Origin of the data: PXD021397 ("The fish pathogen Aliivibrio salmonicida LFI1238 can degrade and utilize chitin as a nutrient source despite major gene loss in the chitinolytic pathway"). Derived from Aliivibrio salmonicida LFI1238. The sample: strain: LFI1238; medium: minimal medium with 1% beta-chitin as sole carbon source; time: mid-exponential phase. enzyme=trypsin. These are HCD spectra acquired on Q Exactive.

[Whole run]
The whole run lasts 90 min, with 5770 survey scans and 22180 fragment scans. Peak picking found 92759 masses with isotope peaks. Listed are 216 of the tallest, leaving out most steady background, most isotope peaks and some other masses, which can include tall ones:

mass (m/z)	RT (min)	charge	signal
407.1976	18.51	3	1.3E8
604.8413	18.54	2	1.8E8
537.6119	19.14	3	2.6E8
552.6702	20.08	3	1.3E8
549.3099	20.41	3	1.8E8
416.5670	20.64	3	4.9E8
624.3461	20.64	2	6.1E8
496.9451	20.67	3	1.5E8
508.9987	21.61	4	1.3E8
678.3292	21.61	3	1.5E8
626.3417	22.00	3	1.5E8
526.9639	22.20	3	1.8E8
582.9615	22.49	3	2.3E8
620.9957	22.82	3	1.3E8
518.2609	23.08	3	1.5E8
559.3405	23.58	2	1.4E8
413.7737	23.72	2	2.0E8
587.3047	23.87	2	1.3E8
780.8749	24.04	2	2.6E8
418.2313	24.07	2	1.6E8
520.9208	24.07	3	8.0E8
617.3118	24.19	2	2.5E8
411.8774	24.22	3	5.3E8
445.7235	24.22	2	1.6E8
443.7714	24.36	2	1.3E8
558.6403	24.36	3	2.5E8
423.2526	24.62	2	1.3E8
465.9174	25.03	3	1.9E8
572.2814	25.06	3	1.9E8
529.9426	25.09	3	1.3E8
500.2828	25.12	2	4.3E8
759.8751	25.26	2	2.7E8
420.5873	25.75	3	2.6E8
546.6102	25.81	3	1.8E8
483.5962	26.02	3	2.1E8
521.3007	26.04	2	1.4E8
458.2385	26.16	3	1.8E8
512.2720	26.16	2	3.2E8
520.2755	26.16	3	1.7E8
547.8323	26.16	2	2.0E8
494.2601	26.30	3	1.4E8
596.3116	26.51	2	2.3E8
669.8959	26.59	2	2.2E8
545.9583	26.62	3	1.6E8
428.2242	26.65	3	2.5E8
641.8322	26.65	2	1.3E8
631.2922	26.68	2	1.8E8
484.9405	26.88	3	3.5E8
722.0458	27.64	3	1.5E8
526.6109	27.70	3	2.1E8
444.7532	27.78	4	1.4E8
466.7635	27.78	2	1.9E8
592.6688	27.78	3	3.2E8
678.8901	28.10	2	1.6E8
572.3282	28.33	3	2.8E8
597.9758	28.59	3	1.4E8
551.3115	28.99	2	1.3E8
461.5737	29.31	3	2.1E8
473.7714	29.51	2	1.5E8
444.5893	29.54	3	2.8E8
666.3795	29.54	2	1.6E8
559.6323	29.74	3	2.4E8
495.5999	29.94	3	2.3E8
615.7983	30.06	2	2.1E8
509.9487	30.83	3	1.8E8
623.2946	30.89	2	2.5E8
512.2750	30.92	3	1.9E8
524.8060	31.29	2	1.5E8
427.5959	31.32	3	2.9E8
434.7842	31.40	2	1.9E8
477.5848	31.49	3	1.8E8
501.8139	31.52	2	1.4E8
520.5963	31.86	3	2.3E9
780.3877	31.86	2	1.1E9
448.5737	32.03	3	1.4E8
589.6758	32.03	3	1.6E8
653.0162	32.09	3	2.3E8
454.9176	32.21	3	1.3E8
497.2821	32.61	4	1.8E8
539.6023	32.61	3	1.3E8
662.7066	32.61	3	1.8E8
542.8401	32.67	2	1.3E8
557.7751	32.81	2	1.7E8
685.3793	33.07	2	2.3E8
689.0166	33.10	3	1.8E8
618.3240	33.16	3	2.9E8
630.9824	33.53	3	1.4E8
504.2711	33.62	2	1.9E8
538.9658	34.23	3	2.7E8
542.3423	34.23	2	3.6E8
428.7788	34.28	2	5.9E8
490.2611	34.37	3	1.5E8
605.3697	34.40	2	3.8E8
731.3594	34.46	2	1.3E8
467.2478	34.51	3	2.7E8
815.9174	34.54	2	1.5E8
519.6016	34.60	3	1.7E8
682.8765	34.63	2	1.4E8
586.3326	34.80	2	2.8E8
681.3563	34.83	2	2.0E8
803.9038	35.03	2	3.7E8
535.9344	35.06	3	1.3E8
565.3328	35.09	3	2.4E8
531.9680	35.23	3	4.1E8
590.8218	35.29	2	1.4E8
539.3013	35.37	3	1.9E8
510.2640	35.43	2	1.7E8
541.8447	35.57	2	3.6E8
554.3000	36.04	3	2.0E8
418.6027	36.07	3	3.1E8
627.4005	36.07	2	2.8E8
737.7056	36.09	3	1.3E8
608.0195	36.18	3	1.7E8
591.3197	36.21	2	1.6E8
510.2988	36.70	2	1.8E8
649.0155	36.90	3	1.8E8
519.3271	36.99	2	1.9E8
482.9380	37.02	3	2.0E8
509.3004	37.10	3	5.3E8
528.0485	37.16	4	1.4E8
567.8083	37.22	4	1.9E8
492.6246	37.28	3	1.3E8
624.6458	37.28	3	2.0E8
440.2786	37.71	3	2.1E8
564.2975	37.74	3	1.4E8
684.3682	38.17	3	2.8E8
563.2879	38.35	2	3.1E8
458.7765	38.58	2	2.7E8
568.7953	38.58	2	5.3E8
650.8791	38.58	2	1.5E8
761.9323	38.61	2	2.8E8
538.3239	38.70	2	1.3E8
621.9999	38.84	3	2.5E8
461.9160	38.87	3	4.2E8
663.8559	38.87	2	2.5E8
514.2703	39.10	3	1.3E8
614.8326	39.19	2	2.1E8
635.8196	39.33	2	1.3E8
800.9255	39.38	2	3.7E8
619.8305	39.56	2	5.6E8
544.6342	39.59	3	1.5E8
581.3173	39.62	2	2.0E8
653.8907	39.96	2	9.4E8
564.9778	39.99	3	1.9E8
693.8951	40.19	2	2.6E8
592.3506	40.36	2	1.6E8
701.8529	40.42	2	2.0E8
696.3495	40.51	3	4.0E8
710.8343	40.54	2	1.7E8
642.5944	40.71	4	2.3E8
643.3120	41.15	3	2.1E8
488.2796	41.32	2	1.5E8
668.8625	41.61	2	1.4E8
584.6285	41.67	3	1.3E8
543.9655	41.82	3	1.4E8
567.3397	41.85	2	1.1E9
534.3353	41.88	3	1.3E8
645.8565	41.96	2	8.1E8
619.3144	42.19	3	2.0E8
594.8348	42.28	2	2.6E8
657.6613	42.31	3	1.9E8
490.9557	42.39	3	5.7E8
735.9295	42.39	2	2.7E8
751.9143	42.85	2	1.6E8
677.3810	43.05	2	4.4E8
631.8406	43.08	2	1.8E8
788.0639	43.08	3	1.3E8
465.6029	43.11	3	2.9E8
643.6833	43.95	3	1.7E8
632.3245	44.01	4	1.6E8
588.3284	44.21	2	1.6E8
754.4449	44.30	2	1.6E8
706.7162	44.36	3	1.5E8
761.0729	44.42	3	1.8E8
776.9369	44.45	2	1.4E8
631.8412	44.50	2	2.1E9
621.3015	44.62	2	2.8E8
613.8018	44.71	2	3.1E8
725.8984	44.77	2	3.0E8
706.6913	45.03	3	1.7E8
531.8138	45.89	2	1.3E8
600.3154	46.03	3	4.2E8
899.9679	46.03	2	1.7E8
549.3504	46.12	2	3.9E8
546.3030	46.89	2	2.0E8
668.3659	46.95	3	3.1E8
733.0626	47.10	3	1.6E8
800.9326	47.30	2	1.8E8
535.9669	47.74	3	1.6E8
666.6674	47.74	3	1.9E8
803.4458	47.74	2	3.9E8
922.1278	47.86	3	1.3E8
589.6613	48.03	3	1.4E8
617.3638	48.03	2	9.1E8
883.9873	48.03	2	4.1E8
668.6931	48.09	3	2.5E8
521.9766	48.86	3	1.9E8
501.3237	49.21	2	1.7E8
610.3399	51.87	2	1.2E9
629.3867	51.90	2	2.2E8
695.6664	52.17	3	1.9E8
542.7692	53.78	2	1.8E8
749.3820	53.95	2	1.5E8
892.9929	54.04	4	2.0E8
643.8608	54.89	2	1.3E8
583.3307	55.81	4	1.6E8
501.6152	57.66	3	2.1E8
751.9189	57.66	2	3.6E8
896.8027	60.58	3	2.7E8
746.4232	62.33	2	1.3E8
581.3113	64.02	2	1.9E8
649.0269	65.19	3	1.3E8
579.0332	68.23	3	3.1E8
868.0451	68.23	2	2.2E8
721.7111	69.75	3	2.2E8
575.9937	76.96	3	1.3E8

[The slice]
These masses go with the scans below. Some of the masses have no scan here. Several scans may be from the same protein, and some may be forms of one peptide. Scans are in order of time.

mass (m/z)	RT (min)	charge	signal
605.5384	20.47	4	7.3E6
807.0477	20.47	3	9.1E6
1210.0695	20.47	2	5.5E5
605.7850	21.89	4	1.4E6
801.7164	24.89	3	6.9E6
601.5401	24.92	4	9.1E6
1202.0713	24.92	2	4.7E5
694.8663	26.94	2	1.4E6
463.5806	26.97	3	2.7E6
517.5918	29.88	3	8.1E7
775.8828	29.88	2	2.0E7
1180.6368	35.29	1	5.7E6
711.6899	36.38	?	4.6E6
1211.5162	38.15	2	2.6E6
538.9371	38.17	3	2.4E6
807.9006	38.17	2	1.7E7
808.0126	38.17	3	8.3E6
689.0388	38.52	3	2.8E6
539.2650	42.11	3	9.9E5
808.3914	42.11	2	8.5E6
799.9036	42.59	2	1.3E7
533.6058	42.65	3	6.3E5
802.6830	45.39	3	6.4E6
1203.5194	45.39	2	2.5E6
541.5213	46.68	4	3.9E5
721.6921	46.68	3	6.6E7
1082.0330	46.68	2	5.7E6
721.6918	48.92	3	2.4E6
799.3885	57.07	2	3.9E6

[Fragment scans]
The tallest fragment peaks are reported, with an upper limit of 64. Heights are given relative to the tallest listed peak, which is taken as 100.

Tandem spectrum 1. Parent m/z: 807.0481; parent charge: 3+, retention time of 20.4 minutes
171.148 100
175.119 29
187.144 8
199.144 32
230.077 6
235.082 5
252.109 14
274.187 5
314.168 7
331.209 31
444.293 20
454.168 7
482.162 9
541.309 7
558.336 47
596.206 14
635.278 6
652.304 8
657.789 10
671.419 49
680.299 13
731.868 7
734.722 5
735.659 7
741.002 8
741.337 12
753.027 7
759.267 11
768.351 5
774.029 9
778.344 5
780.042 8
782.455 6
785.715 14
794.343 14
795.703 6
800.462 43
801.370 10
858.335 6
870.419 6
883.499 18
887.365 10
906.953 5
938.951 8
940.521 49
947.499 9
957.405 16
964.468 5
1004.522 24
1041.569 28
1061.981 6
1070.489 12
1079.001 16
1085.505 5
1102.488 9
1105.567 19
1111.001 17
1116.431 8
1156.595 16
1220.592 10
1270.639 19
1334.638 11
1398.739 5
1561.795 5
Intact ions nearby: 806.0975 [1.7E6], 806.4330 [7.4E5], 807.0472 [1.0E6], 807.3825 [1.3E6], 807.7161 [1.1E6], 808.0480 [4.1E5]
Possible identities:
1. VVDDNHNYKNDTGM[Oxidation]ELNLGVR 0.99
From: Exported protein (VSAL_I2039, B6EHR2)
Annotated peaks:
a2: 171.148
y1: 175.119
b2: 199.144
int(DN): 230.077
int(NH): 252.109
y2: 274.187
b3: 314.168
y3: 331.209
y4: 444.293
int(DDNH): 482.162
y5-NH3: 541.309
y5: 558.336
a6: 652.304
b11++: 657.789
y6: 671.419
b6: 680.299
y13++: 731.868
y19+++: 741.002
y19+++ iso1: 741.337
y20+++: 774.029
y7-H2O: 782.455
prec-CH4SO+++: 785.715
b7: 794.343
y7: 800.462
prec-NH3+++: 801.370
y15++: 870.419
y8-CH4SO: 883.499
y16-CH4SO++: 906.953
y16++: 938.951
y9-CH4SO: 940.521
y8: 947.499
b8: 957.405
y9: 1004.522
y10-CH4SO: 1041.569
y19-CH4SO++: 1079.001
b9: 1085.505
y19-NH3++: 1102.488
y10: 1105.567
y19++: 1111.001
y11-CH4SO: 1156.595
y11: 1220.592
y12-CH4SO: 1270.639
y12: 1334.638
y13-CH4SO: 1398.739
y14-CH4SO: 1561.795

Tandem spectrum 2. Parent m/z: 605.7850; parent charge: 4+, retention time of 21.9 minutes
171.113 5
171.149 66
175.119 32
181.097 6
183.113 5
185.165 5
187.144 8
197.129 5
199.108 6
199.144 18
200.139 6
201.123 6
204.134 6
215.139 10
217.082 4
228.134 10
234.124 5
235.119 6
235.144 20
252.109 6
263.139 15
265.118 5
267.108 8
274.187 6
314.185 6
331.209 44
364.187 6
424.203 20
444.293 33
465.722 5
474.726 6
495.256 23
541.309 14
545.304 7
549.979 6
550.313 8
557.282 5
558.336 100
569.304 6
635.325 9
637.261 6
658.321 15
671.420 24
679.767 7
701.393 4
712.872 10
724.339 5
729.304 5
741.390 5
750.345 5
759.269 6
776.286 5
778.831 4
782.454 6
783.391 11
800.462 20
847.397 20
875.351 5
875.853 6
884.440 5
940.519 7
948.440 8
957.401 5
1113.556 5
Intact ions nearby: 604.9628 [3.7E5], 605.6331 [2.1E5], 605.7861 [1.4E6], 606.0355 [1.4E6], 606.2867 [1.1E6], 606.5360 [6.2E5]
Against scan 1, this peptide measures about 0.99 Da heavier. Recurring here: that scan's b8, y1, y2, y3, y4, y5, y6 and y7.
Possible identities:
1. VVDDNHNYKN[Deamidated]DTGM[Oxidation]ELNLGVR 0.60
2. VVDDN[Deamidated]HNYKNDTGM[Oxidation]ELNLGVR 0.10
3. VVDDNHN[Deamidated]YKNDTGM[Oxidation]ELNLGVR 0.10
4. something unlisted 0.20
From: Exported protein (VSAL_I2039, B6EHR2), if the peptide is right
Annotated peaks, assuming the first:
int(LG): 171.113
a2: 171.149
y1: 175.119
b2: 199.144
int(LN-CO): 200.139
int(DT): 217.082
int(LN): 228.134
int(NH): 252.109
y2: 274.187
y3-NH3: 314.185
y3: 331.209
y4: 444.293
y5-NH3: 541.309
y5: 558.336
y6: 671.420
y7-H2O: 782.454
y7: 800.462
b15++: 875.351
b15++ iso1: 875.853
y9-CH4SO: 940.519
b8: 957.401

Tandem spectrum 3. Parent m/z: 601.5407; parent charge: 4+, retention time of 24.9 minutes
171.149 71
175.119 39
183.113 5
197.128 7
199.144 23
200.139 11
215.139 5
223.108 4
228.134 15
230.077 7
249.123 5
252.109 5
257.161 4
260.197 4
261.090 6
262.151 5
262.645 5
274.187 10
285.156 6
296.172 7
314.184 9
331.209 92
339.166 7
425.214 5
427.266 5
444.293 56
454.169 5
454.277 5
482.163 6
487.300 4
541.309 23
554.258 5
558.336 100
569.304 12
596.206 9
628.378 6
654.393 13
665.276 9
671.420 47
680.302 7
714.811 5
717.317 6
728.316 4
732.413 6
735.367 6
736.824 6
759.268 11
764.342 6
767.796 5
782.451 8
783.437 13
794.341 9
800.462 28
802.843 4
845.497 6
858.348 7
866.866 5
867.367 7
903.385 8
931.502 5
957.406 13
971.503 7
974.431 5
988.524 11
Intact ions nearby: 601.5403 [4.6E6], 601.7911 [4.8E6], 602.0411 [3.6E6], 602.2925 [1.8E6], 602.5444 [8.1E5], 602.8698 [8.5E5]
Compared with scan 1, the neutral mass is about 15.99 Da lighter. Recurring here: scan 1's b8, y1, y2, y3, y4, y5, y6 and y7. Shifted by that mass: that scan's y8 to 931.502, y9 to 988.524.
Possible identities:
1. VVDDNHNYKNDTGMELNLGVR 0.99
From: Exported protein (VSAL_I2039, B6EHR2)
Annotated peaks:
a2: 171.149
y1: 175.119
b2: 199.144
int(LN-CO): 200.139
int(LN): 228.134
int(DN): 230.077
int(NH): 252.109
y2-NH3: 257.161
int(ME): 261.090
y2: 274.187
int(NLG): 285.156
y3-NH3: 314.184
y3: 331.209
y4-NH3: 427.266
y4: 444.293
int(DDNH): 482.163
y5-NH3: 541.309
y5: 558.336
y6-NH3: 654.393
y6: 671.420
b6: 680.302
b13-NH3++: 728.316
b13++: 736.824
y7-H2O: 782.451
y7-NH3: 783.437
b7: 794.341
y7: 800.462
b15-NH3++: 858.348
b15++: 866.866
b15++ iso1: 867.367
y8: 931.502
b8: 957.406
y9-NH3: 971.503
y9: 988.524

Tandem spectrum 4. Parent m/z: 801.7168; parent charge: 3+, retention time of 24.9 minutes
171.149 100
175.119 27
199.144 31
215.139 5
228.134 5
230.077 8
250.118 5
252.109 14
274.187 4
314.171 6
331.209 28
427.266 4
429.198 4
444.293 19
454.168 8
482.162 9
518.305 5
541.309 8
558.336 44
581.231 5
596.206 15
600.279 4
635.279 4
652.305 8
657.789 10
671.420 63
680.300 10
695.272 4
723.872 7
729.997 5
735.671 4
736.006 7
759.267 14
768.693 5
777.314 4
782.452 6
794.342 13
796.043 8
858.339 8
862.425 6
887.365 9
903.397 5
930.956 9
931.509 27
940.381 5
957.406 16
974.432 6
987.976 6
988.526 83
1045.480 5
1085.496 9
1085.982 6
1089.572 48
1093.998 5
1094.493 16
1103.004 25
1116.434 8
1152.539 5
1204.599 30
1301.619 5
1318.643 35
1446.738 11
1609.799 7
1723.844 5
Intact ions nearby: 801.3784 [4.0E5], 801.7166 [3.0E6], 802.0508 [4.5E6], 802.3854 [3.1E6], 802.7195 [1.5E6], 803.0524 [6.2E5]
Same neutral mass as scan 3, in a different charge state and at about the same time. Shared peaks include scan 3's y1, y2, y3, y4, y5, y6, y8 and y9.
Possible identities:
1. VVDDNHNYKNDTGMELNLGVR 0.99
From: Exported protein (VSAL_I2039, B6EHR2)
Annotated peaks:
a2: 171.149
y1: 175.119
b2: 199.144
int(LN): 228.134
int(DN): 230.077
int(NH): 252.109
y2: 274.187
b3: 314.171
y3: 331.209
y4-NH3: 427.266
b4: 429.198
y4: 444.293
int(DDNH): 482.162
y5-NH3: 541.309
y5: 558.336
b10++: 600.279
a6: 652.305
b11++: 657.789
y6: 671.420
b6: 680.300
y13++: 723.872
y19+++: 735.671
y19+++ iso1: 736.006
y20+++: 768.693
b7-NH3: 777.314
y7-H2O: 782.452
b7: 794.342
prec-NH3+++: 796.043
y15++: 862.425
y16++: 930.956
y8: 931.509
b8-NH3: 940.381
b8: 957.406
y17++: 987.976
y9: 988.526
b9: 1085.496
y10: 1089.572
y19-H2O++: 1093.998
y19-NH3++: 1094.493
y19++: 1103.004
y20++: 1152.539
y11: 1204.599
y12-NH3: 1301.619
y12: 1318.643
y13: 1446.738
y14: 1609.799
y15: 1723.844

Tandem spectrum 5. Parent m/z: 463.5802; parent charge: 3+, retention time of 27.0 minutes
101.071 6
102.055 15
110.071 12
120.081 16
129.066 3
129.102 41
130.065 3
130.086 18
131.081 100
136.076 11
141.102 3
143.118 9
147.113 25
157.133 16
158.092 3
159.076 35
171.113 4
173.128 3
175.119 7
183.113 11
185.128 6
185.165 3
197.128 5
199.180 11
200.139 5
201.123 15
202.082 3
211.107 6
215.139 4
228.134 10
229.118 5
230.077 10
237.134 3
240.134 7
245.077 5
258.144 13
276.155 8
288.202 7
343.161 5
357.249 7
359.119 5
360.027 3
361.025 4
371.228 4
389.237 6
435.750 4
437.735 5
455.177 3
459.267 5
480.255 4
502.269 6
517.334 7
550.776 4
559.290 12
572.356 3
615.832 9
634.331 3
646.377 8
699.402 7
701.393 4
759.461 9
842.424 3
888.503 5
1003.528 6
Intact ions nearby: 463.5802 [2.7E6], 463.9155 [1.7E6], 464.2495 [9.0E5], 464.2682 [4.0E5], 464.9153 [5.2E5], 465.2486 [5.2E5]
Possible identities:
1. SALNDELEKIEK 0.99
From: PrkA serine protein kinase (prkA, B6EIM3)
Annotated peaks:
Imm-E: 102.055
y1-H2O: 129.102
y1-NH3: 130.086
a2: 131.081
y1: 147.113
int(AL-CO): 157.133
b2: 159.076
int(AL): 185.128
int(LN-CO): 200.139
int(ND-CO): 202.082
int(LN): 228.134
int(ND): 230.077
int(DE): 245.077
y2-H2O: 258.144
y2: 276.155
int(LND): 343.161
int(NDE): 359.119
y3-H2O: 371.228
y3: 389.237
y7-H2O++: 435.750
y8++: 502.269
y4: 517.334
y9-NH3++: 550.776
y9++: 559.290
y10++: 615.832
y5: 646.377
y6: 759.461
y7: 888.503
y8: 1003.528

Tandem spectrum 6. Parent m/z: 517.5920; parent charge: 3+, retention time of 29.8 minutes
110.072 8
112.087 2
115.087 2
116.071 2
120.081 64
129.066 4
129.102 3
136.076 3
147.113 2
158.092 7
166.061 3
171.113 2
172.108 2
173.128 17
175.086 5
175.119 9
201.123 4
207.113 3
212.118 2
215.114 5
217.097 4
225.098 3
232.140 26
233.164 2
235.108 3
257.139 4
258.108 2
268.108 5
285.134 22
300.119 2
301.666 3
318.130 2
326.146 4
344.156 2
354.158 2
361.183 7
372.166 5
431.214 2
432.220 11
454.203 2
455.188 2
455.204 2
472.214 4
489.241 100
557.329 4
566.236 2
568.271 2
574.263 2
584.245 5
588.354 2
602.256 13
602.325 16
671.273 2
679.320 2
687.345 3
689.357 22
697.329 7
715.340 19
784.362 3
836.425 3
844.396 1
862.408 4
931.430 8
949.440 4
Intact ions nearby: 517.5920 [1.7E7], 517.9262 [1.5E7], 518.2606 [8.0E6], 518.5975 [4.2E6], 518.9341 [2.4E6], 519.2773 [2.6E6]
Possible identities:
1. FHSTELFSIGAEGR 0.99
From: Exported protein (VSAL_I2039, B6EHR2)
Annotated peaks:
Imm-H: 110.072
Imm-R-NH3: 112.087
Imm-F: 120.081
int(GA): 129.066
y1-NH3: 158.092
int(IG): 171.113
int(SI-CO): 173.128
y1: 175.119
int(SI): 201.123
int(FS-CO): 207.113
y2-NH3: 215.114
int(FS-H2O): 217.097
int(HS): 225.098
y2: 232.140
int(FS): 235.108
a2: 257.139
int(GAE): 258.108
b2: 285.134
int(STE-H2O): 300.119
y6++: 301.666
int(STE): 318.130
int(HST): 326.146
y3-NH3: 344.156
b3-H2O: 354.158
y3: 361.183
b3: 372.166
int(STEL): 431.214
y4: 432.220
int(HSTE): 455.188
b4-H2O: 455.204
y5-NH3: 472.214
y5: 489.241
a5: 574.263
b5-H2O: 584.245
b5: 602.256
y6: 602.325
a6: 687.345
y7: 689.357
b6-H2O: 697.329
b6: 715.340
y8: 836.425
b7-H2O: 844.396
b7: 862.408
b8-H2O: 931.430
b8: 949.440

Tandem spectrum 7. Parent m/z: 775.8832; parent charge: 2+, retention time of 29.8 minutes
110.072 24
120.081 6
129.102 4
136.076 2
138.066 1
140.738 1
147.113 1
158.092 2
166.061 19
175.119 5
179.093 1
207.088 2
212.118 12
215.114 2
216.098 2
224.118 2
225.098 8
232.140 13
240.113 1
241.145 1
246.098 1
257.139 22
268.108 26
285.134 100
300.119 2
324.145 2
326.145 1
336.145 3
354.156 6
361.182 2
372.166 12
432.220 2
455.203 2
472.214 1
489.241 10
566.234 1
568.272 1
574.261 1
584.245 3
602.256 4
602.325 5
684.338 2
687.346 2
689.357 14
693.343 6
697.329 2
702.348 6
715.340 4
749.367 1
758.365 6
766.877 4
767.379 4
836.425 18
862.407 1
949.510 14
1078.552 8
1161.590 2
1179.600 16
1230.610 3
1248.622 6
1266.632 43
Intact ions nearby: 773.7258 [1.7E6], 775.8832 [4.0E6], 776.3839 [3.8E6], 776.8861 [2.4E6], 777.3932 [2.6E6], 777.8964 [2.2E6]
The same neutral mass as scan 6, at another charge and at about the same time. Recurring here: that scan's y1, y2, y3, y4, y5, y6, y7 and y8.
Possible identities:
1. FHSTELFSIGAEGR 0.99
From: Exported protein (VSAL_I2039, B6EHR2)
Annotated peaks:
Imm-H: 110.072
Imm-F: 120.081
y1-NH3: 158.092
y1: 175.119
int(HS-H2O): 207.088
y2-NH3: 215.114
int(HS): 225.098
y2: 232.140
a2: 257.139
b2: 285.134
int(HST): 326.145
b3-H2O: 354.156
y3: 361.182
b3: 372.166
y4: 432.220
b4-H2O: 455.203
y5-NH3: 472.214
y5: 489.241
a5: 574.261
b5-H2O: 584.245
b5: 602.256
y6: 602.325
a6: 687.346
y7: 689.357
y13-H2O++: 693.343
b6-H2O: 697.329
y13++: 702.348
b6: 715.340
prec-H2O++: 766.877
prec-H2O++ iso1: 767.379
y8: 836.425
b7: 862.407
y9: 949.510
y10: 1078.552
y11-H2O: 1161.590
y11: 1179.600
y12-H2O: 1248.622
y12: 1266.632

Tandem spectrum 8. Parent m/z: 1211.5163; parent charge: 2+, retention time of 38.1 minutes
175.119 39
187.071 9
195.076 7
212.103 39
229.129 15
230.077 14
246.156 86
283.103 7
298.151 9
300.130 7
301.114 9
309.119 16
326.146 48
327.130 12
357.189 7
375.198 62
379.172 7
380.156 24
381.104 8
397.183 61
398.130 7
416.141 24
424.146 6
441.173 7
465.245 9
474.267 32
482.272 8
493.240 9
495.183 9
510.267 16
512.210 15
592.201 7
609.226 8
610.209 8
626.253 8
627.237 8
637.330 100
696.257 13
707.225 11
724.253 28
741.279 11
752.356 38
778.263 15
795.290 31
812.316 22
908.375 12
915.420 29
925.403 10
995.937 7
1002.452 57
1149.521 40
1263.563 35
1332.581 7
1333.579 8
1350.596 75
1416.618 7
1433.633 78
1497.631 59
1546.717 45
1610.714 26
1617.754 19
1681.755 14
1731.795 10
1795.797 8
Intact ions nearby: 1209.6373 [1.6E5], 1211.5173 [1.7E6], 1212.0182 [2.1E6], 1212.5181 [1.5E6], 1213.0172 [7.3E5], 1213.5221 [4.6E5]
Possible identities:
1. ADNDPNNAIM[Oxidation]SNFSYDYVEAR 0.99
From: Exported protein (VSAL_I2039, B6EHR2)
Annotated peaks:
y1: 175.119
b2: 187.071
int(PN): 212.103
y2-NH3: 229.129
int(DN): 230.077
y2: 246.156
b3-H2O: 283.103
int(NNA): 300.130
b3: 301.114
int(PNN): 326.146
int(NDP): 327.130
y3-H2O: 357.189
y3: 375.198
int(PNNA): 397.183
b4-H2O: 398.130
b4: 416.141
int(NDPN): 441.173
y4: 474.267
b5-H2O: 495.183
int(PNNAI): 510.267
int(NFSY): 512.210
b6-H2O: 609.226
b6-NH3: 610.209
b6: 627.237
y5: 637.330
b7-NH3: 724.253
b7: 741.279
y6: 752.356
b8-NH3: 795.290
b8: 812.316
b9-NH3: 908.375
y7: 915.420
b9: 925.403
y8: 1002.452
y9: 1149.521
y10: 1263.563
y11-H2O: 1332.581
y11-NH3: 1333.579
y11: 1350.596
y12-CH4SO: 1433.633
y12: 1497.631
y13-CH4SO: 1546.717
y13: 1610.714
y14-CH4SO: 1617.754
y14: 1681.755
y15-CH4SO: 1731.795
y15: 1795.797

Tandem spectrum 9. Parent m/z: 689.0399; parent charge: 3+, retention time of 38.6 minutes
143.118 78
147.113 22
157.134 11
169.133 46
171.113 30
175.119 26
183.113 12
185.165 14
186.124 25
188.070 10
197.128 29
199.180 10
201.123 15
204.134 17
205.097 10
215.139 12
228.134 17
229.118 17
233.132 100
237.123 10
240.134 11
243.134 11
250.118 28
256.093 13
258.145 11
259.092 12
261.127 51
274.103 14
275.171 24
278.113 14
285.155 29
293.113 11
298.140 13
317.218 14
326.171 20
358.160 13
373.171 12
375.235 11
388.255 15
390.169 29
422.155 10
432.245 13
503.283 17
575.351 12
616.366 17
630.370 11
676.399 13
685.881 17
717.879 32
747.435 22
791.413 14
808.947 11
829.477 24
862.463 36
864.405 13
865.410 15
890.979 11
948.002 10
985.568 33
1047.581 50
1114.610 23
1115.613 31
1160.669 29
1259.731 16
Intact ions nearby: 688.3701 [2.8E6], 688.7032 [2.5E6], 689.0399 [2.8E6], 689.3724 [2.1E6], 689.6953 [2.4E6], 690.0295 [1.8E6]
Possible identities: not identified
Seems to contain ions of: M[Oxidation]LEGVNVLADAVK/2 at m/z 687.87, with y1 147.113, b2 261.127, y3 317.218, b3 390.169, y4 432.245, y5 503.283, y6 616.366, y8 829.477, y10 985.568, y11 1114.610

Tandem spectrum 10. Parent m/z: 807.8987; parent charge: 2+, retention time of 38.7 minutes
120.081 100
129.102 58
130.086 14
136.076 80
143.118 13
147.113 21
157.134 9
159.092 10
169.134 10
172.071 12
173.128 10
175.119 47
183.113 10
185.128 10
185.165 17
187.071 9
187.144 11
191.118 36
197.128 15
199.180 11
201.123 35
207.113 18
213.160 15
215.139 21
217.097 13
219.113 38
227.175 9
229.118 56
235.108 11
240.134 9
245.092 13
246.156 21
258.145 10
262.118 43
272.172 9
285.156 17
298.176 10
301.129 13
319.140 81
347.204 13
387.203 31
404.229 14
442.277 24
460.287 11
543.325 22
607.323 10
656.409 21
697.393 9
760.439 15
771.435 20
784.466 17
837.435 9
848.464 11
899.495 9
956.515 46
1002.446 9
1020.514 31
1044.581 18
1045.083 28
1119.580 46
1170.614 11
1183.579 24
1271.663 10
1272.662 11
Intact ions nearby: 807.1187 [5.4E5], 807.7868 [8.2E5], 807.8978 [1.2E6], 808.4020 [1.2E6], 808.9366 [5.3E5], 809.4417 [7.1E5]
Possible identities:
1. FNGLYGDQLM[Oxidation]LTAR 0.99
From: Exported protein (VSAL_I2039, B6EHR2)
Annotated peaks:
Imm-F: 120.081
Imm-Y: 136.076
y1: 175.119
b2-NH3: 245.092
y2: 246.156
b2: 262.118
int(NGL): 285.156
b3-H2O: 301.129
b3: 319.140
y3: 347.204
y4-H2O: 442.277
y4: 460.287
y5-CH4SO: 543.325
y5: 607.323
y6-CH4SO: 656.409
y7-CH4SO: 784.466
y7: 848.464
y8-CH4SO: 899.495
y9-CH4SO: 956.515
y9: 1020.514
y10-CH4SO: 1119.580
y10: 1183.579

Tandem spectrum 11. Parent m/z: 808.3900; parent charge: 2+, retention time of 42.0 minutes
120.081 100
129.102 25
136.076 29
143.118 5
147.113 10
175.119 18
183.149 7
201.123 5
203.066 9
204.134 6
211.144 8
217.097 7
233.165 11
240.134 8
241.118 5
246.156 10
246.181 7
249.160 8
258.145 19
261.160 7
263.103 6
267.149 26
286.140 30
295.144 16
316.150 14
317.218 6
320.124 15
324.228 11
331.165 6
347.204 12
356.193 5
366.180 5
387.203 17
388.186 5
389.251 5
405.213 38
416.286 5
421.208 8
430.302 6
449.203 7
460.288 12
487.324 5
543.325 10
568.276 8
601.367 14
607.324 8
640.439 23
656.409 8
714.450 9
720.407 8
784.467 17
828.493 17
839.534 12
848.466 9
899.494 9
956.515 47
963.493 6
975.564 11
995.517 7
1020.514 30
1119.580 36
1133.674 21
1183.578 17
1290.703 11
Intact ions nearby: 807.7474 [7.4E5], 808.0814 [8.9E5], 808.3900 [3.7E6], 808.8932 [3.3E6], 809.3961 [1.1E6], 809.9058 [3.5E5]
Relative to scan 10, the neutral mass is about 0.98 Da heavier. The peaks in common include scan 10's y1, y2, y3, y4, y5, y7, y9 and y10. Shifted by that mass: that scan's b2 to 263.103, b3 to 320.124.
Possible identities:
1. FN[Deamidated]GLYGDQLM[Oxidation]LTAR 0.98
From: Exported protein (VSAL_I2039, B6EHR2)
Annotated peaks:
Imm-F: 120.081
Imm-Y: 136.076
y1: 175.119
y2: 246.156
b2: 263.103
int(N[Deamidated]GL): 286.140
b3: 320.124
y3: 347.204
int(N[Deamidated]GLY): 449.203
y4: 460.288
y5-CH4SO: 543.325
y5: 607.324
y6-CH4SO: 656.409
y6: 720.407
y7-CH4SO: 784.467
y7: 848.466
y8-CH4SO: 899.494
y9-CH4SO: 956.515
y8: 963.493
y9: 1020.514
y10-CH4SO: 1119.580
y10: 1183.578

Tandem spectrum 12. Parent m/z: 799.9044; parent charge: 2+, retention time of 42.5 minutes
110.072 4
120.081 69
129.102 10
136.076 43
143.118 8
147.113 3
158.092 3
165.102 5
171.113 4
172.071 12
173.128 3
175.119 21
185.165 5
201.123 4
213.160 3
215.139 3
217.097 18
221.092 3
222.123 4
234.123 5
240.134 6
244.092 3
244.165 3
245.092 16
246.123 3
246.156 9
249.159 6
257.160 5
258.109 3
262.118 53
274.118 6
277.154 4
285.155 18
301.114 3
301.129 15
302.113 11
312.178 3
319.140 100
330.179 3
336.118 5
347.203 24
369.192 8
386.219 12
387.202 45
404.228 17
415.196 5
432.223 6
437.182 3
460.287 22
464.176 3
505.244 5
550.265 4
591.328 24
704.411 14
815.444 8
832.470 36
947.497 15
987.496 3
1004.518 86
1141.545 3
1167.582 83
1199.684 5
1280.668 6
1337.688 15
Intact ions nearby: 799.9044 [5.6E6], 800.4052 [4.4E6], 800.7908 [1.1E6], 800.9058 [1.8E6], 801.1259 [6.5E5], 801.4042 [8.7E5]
Relative to scan 10, this peptide measures about 15.99 Da lighter. The peaks in common include scan 10's b2, b3, y1, y2, y3 and y4. Shifted by that mass: that scan's y5 to 591.328, y7 to 832.470, y9 to 1004.518, y10 to 1167.582.
Possible identities:
1. FNGLYGDQLMLTAR 0.99
From: Exported protein (VSAL_I2039, B6EHR2)
Annotated peaks:
Imm-F: 120.081
Imm-Y: 136.076
int(GL-CO): 143.118
y1-NH3: 158.092
int(GL): 171.113
int(NG): 172.071
y1: 175.119
int(LT): 215.139
int(YG): 221.092
a2: 234.123
int(DQ): 244.092
b2-NH3: 245.092
y2: 246.156
int(LY-CO): 249.159
b2: 262.118
int(LY): 277.154
int(NGL): 285.155
int(GDQ): 301.114
b3-H2O: 301.129
b3-NH3: 302.113
b3: 319.140
y3-NH3: 330.179
int(YGD): 336.118
y3: 347.203
a4: 404.228
b4-NH3: 415.196
b4: 432.223
y4: 460.287
int(YGDQ): 464.176
y5: 591.328
y6: 704.411
y7-NH3: 815.444
y7: 832.470
y8: 947.497
y9-NH3: 987.496
y9: 1004.518
y10: 1167.582
y11: 1280.668
y12: 1337.688

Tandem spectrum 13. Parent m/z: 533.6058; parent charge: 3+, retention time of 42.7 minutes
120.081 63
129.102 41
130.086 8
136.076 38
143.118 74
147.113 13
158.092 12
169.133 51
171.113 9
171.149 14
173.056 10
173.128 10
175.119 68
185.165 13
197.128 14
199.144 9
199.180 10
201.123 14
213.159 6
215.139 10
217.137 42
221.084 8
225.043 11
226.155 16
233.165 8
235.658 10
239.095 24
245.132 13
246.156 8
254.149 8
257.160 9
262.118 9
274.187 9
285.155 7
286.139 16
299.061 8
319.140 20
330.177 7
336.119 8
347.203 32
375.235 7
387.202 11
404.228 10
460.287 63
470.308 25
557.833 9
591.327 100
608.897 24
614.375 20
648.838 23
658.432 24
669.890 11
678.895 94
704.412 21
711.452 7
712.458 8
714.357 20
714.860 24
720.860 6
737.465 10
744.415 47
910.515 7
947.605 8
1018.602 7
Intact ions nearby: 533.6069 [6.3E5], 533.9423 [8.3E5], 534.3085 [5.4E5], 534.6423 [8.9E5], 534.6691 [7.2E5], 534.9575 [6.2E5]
The same neutral mass as scan 12, at another charge and at about the same time. The peaks in common include that scan's b2, b3, y1, y2, y3, y4, y5 and y6.
Possible identities:
1. FNGLYGDQLMLTAR 0.99
From: Exported protein (VSAL_I2039, B6EHR2)
Annotated peaks:
Imm-F: 120.081
Imm-Y: 136.076
y1-NH3: 158.092
y1: 175.119
y2: 246.156
b2: 262.118
int(NGL): 285.155
b3: 319.140
y3-NH3: 330.177
int(YGD): 336.119
y3: 347.203
y4: 460.287
y5: 591.327
y6: 704.412

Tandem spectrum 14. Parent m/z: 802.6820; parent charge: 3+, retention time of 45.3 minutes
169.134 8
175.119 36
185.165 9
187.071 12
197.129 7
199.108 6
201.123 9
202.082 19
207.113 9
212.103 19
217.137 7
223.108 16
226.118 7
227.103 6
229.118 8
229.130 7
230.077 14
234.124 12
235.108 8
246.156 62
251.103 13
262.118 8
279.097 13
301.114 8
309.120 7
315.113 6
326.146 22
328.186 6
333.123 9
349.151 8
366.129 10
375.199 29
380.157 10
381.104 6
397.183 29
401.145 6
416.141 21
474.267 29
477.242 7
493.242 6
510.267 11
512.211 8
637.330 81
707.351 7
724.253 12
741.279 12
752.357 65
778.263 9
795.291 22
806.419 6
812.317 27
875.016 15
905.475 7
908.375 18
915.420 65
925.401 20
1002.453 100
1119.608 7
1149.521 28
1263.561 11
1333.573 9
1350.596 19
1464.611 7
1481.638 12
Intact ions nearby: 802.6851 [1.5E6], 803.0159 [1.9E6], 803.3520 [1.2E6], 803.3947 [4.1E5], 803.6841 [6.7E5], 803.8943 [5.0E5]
Compared with scan 8, the neutral mass is about 15.99 Da lighter. Shared peaks include scan 8's y4, y5, y6, y7, y8, y9, y10 and y11. Moved by the same mass: that scan's y12 to 1481.638.
Possible identities:
1. ADNDPNNAIMSNFSYDYVEAR 0.99
From: Exported protein (VSAL_I2039, B6EHR2)
Annotated peaks:
y1: 175.119
b2: 187.071
int(VE-CO): 201.123
int(SN): 202.082
int(FS-CO): 207.113
int(PN): 212.103
int(SY-CO): 223.108
int(VE): 229.118
y2-NH3: 229.130
int(DN): 230.077
int(NF-CO): 234.124
int(FS): 235.108
y2: 246.156
int(SY): 251.103
int(NF): 262.118
int(YD): 279.097
b3: 301.114
int(MSN-H2O): 315.113
int(PNN): 326.146
int(MSN): 333.123
int(SNF): 349.151
int(SYD): 366.129
y3: 375.199
int(PNNA): 397.183
b4: 416.141
y4: 474.267
int(PNNAI): 510.267
int(NFSY): 512.211
y5: 637.330
b7-NH3: 724.253
b7: 741.279
y6: 752.357
b8-NH3: 795.291
b8: 812.317
b9-NH3: 908.375
y7: 915.420
b9: 925.401
y8: 1002.453
y9: 1149.521
y10: 1263.561
y11-NH3: 1333.573
y11: 1350.596
y12-NH3: 1464.611
y12: 1481.638

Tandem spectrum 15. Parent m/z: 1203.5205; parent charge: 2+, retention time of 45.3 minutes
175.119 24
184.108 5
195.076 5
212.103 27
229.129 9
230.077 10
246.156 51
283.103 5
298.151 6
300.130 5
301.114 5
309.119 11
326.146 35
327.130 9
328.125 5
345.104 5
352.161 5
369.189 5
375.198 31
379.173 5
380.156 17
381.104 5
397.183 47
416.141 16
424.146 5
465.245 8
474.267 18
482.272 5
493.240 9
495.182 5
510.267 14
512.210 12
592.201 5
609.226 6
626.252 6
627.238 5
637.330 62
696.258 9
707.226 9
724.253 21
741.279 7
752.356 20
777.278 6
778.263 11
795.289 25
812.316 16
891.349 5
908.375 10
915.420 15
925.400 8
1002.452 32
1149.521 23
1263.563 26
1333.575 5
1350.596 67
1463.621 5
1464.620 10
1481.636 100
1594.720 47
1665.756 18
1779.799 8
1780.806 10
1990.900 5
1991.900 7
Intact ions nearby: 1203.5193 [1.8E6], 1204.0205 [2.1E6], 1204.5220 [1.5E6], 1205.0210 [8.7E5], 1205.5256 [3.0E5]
The same neutral mass as scan 14, at another charge and at about the same time. Shared peaks include scan 14's y5, y6, y7, y8, y9, y10, y11 and y12.
Possible identities:
1. ADNDPNNAIMSNFSYDYVEAR 0.99
From: Exported protein (VSAL_I2039, B6EHR2)
Annotated peaks:
y1: 175.119
int(PN-CO): 184.108
int(PN): 212.103
y2-NH3: 229.129
int(DN): 230.077
y2: 246.156
b3-H2O: 283.103
int(NNA): 300.130
b3: 301.114
int(PNN): 326.146
int(NDP): 327.130
int(DND): 345.104
y3: 375.198
int(PNNA): 397.183
b4: 416.141
y4: 474.267
b5-H2O: 495.182
int(PNNAI): 510.267
int(NFSY): 512.210
b6-H2O: 609.226
b6: 627.238
y5: 637.330
b7-NH3: 724.253
b7: 741.279
y6: 752.356
b8-NH3: 795.289
b8: 812.316
b9-NH3: 908.375
y7: 915.420
b9: 925.400
y8: 1002.452
y9: 1149.521
y10: 1263.563
y11-NH3: 1333.575
y11: 1350.596
y12-H2O: 1463.621
y12-NH3: 1464.620
y12: 1481.636
y13: 1594.720
y14: 1665.756
y15: 1779.799
y15 iso1: 1780.806
y17: 1990.900
y17 iso1: 1991.900

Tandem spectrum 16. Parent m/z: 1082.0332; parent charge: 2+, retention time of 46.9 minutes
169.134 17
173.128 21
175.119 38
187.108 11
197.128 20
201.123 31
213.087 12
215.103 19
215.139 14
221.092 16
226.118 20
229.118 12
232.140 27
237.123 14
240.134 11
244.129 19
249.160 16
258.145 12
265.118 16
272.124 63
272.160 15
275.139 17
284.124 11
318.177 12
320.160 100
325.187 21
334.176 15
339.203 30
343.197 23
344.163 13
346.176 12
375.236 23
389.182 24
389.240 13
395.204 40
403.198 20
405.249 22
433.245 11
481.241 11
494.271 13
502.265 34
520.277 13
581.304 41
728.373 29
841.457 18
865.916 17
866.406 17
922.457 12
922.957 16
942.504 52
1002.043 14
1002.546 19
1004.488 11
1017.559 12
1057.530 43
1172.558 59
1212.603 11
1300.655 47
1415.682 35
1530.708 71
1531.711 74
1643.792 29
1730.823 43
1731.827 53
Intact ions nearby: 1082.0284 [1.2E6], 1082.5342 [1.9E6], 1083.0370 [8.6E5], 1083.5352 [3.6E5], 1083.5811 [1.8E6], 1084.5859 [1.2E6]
Possible identities:
1. VGYLSIDDKDDTLFSVYGR 0.99
From: Exported protein (VSAL_I2039, B6EHR2)
Annotated peaks:
int(LS-CO): 173.128
y1: 175.119
int(SV): 187.108
int(TL-H2O): 197.128
int(LS): 201.123
int(TL): 215.139
int(GY): 221.092
int(ID): 229.118
y2: 232.140
int(DK): 244.129
b3: 320.160
int(GYL): 334.176
y3: 395.204
a4: 405.249
b4: 433.245
y4: 494.271
b5-H2O: 502.265
b5: 520.277
y5: 581.304
y6: 728.373
y7: 841.457
y15++: 865.916
y16++: 922.457
y16++ iso1: 922.957
y8: 942.504
y9: 1057.530
y10: 1172.558
y11: 1300.655
y12: 1415.682
y13: 1530.708
y13 iso1: 1531.711
y14: 1643.792
y15: 1730.823
y15 iso1: 1731.827

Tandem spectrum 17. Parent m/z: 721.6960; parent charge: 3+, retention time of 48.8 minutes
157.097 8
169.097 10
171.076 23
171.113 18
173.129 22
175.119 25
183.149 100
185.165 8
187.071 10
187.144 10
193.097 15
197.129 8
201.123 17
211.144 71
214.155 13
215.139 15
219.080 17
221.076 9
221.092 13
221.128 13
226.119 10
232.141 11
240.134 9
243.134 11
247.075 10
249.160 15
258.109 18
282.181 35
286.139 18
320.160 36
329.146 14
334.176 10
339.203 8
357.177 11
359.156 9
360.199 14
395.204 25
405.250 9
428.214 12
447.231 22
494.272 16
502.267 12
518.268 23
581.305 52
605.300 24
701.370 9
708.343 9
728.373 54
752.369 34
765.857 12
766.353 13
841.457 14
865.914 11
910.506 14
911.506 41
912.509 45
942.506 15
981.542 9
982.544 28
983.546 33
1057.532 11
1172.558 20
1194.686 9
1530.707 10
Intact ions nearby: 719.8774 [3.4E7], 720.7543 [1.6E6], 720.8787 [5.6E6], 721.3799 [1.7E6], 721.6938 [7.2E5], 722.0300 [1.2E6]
Same neutral mass as scan 16, at another charge, but 2 min later. Recurring here: scan 16's y5, y6, y7, y8, y9, y10, y13 and y15++.
Possible identities:
1. VGYLSIDDKDDTLFSVYGR 0.90
From: Exported protein (VSAL_I2039, B6EHR2)
Annotated peaks:
b2: 157.097
y1: 175.119
y2: 232.141
b3: 320.160
int(GYL): 334.176
int(DDK): 359.156
y3: 395.204
y4: 494.272
b5-H2O: 502.267
y5: 581.305
y12++: 708.343
y6: 728.373
y13++: 765.857
y13++ iso1: 766.353
y7: 841.457
y15++: 865.914
y8: 942.506
y9: 1057.532
y10: 1172.558
y13: 1530.707

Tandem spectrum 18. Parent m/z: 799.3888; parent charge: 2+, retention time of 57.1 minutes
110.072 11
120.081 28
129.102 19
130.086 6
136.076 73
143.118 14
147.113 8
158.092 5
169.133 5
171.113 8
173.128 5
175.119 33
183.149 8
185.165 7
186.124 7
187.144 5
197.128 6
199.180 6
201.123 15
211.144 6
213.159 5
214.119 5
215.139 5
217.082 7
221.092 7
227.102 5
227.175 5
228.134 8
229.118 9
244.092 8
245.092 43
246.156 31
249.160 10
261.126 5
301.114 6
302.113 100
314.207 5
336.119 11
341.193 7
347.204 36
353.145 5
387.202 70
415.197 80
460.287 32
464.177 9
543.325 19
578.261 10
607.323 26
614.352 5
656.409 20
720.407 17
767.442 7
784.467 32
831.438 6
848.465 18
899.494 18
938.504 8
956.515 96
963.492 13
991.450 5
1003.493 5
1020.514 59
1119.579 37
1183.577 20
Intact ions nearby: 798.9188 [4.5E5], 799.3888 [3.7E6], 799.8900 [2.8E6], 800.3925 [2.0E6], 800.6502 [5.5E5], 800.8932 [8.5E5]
Against scan 10, this peptide measures about 17.02 Da lighter. The peaks in common include that scan's y1, y2, y3, y4, y5, y7, y9 and y10. Shifted by that mass: scan 10's b2 to 245.092, b3 to 302.113.
Possible identities:
1. FN[Ammonia-loss]GLYGDQLM[Oxidation]LTAR 0.75
2. something unlisted 0.25
From: Exported protein (VSAL_I2039, B6EHR2), if the peptide is right
Annotated peaks:
Imm-F: 120.081
Imm-Y: 136.076
int(GL-CO): 143.118
y1-NH3: 158.092
int(GL): 171.113
y1: 175.119
int(LT-CO): 187.144
int(LT-H2O): 197.128
int(LT): 215.139
int(YG): 221.092
int(DQ): 244.092
b2: 245.092
y2: 246.156
int(LM[Oxidation]): 261.126
int(GDQ): 301.114
b3: 302.113
int(YGD): 336.119
y3: 347.204
a4: 387.202
b4: 415.197
y4: 460.287
int(YGDQ): 464.177
y5-CH4SO: 543.325
b5: 578.261
y5: 607.323
y6-CH4SO: 656.409
y6: 720.407
y7-CH4SO: 784.467
y7-NH3: 831.438
y7: 848.465
y8-CH4SO: 899.494
y9-CH4SO: 956.515
y8: 963.492
b9: 991.450
y9-NH3: 1003.493
y9: 1020.514
y10-CH4SO: 1119.579
y10: 1183.577

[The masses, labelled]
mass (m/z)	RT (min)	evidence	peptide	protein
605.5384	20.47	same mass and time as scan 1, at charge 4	VVDDNHNYKNDTGM[Oxidation]ELNLGVR	Exported protein (B6EHR2)
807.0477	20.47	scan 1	VVDDNHNYKNDTGM[Oxidation]ELNLGVR	Exported protein (B6EHR2)
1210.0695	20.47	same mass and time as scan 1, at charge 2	VVDDNHNYKNDTGM[Oxidation]ELNLGVR	Exported protein (B6EHR2)
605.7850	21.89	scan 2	VVDDNHNYKN[Deamidated]DTGM[Oxidation]ELNLGVR (uncertain)	Exported protein (B6EHR2), if the peptide is right
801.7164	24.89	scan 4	VVDDNHNYKNDTGMELNLGVR	Exported protein (B6EHR2)
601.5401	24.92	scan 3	VVDDNHNYKNDTGMELNLGVR	Exported protein (B6EHR2)
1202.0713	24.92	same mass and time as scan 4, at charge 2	VVDDNHNYKNDTGMELNLGVR	Exported protein (B6EHR2)
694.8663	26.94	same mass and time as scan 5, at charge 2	SALNDELEKIEK	prkA
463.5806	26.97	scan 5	SALNDELEKIEK	prkA
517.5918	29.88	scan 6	FHSTELFSIGAEGR	Exported protein (B6EHR2)
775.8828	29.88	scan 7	FHSTELFSIGAEGR	Exported protein (B6EHR2)
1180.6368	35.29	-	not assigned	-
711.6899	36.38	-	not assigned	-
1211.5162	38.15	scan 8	ADNDPNNAIM[Oxidation]SNFSYDYVEAR	Exported protein (B6EHR2)
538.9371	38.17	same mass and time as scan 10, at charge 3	FNGLYGDQLM[Oxidation]LTAR	Exported protein (B6EHR2)
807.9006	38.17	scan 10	FNGLYGDQLM[Oxidation]LTAR	Exported protein (B6EHR2)
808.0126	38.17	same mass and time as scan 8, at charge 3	ADNDPNNAIM[Oxidation]SNFSYDYVEAR	Exported protein (B6EHR2)
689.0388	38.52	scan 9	not assigned	-
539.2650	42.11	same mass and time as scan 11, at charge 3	FN[Deamidated]GLYGDQLM[Oxidation]LTAR	Exported protein (B6EHR2)
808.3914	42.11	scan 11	FN[Deamidated]GLYGDQLM[Oxidation]LTAR	Exported protein (B6EHR2)
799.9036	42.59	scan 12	FNGLYGDQLMLTAR	Exported protein (B6EHR2)
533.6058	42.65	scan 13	FNGLYGDQLMLTAR	Exported protein (B6EHR2)
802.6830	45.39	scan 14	ADNDPNNAIMSNFSYDYVEAR	Exported protein (B6EHR2)
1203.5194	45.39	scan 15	ADNDPNNAIMSNFSYDYVEAR	Exported protein (B6EHR2)
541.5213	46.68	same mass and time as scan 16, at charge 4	VGYLSIDDKDDTLFSVYGR	Exported protein (B6EHR2)
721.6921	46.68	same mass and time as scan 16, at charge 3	VGYLSIDDKDDTLFSVYGR	Exported protein (B6EHR2)
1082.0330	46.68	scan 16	VGYLSIDDKDDTLFSVYGR	Exported protein (B6EHR2)
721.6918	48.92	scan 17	VGYLSIDDKDDTLFSVYGR	Exported protein (B6EHR2)
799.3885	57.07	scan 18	FN[Ammonia-loss]GLYGDQLM[Oxidation]LTAR (uncertain)	Exported protein (B6EHR2), if the peptide is right

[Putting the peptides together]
- Scans 1, 3, 4, 6, 7, 8, 10, 11, 12, 13, 14, 15, 16 and 17: 5 peptides of Exported protein (VSAL_I2039, B6EHR2). These scans cover residues 21-41, 101-121 and 134-180 of its 183 residues. Scans 2 and 18 may belong here too.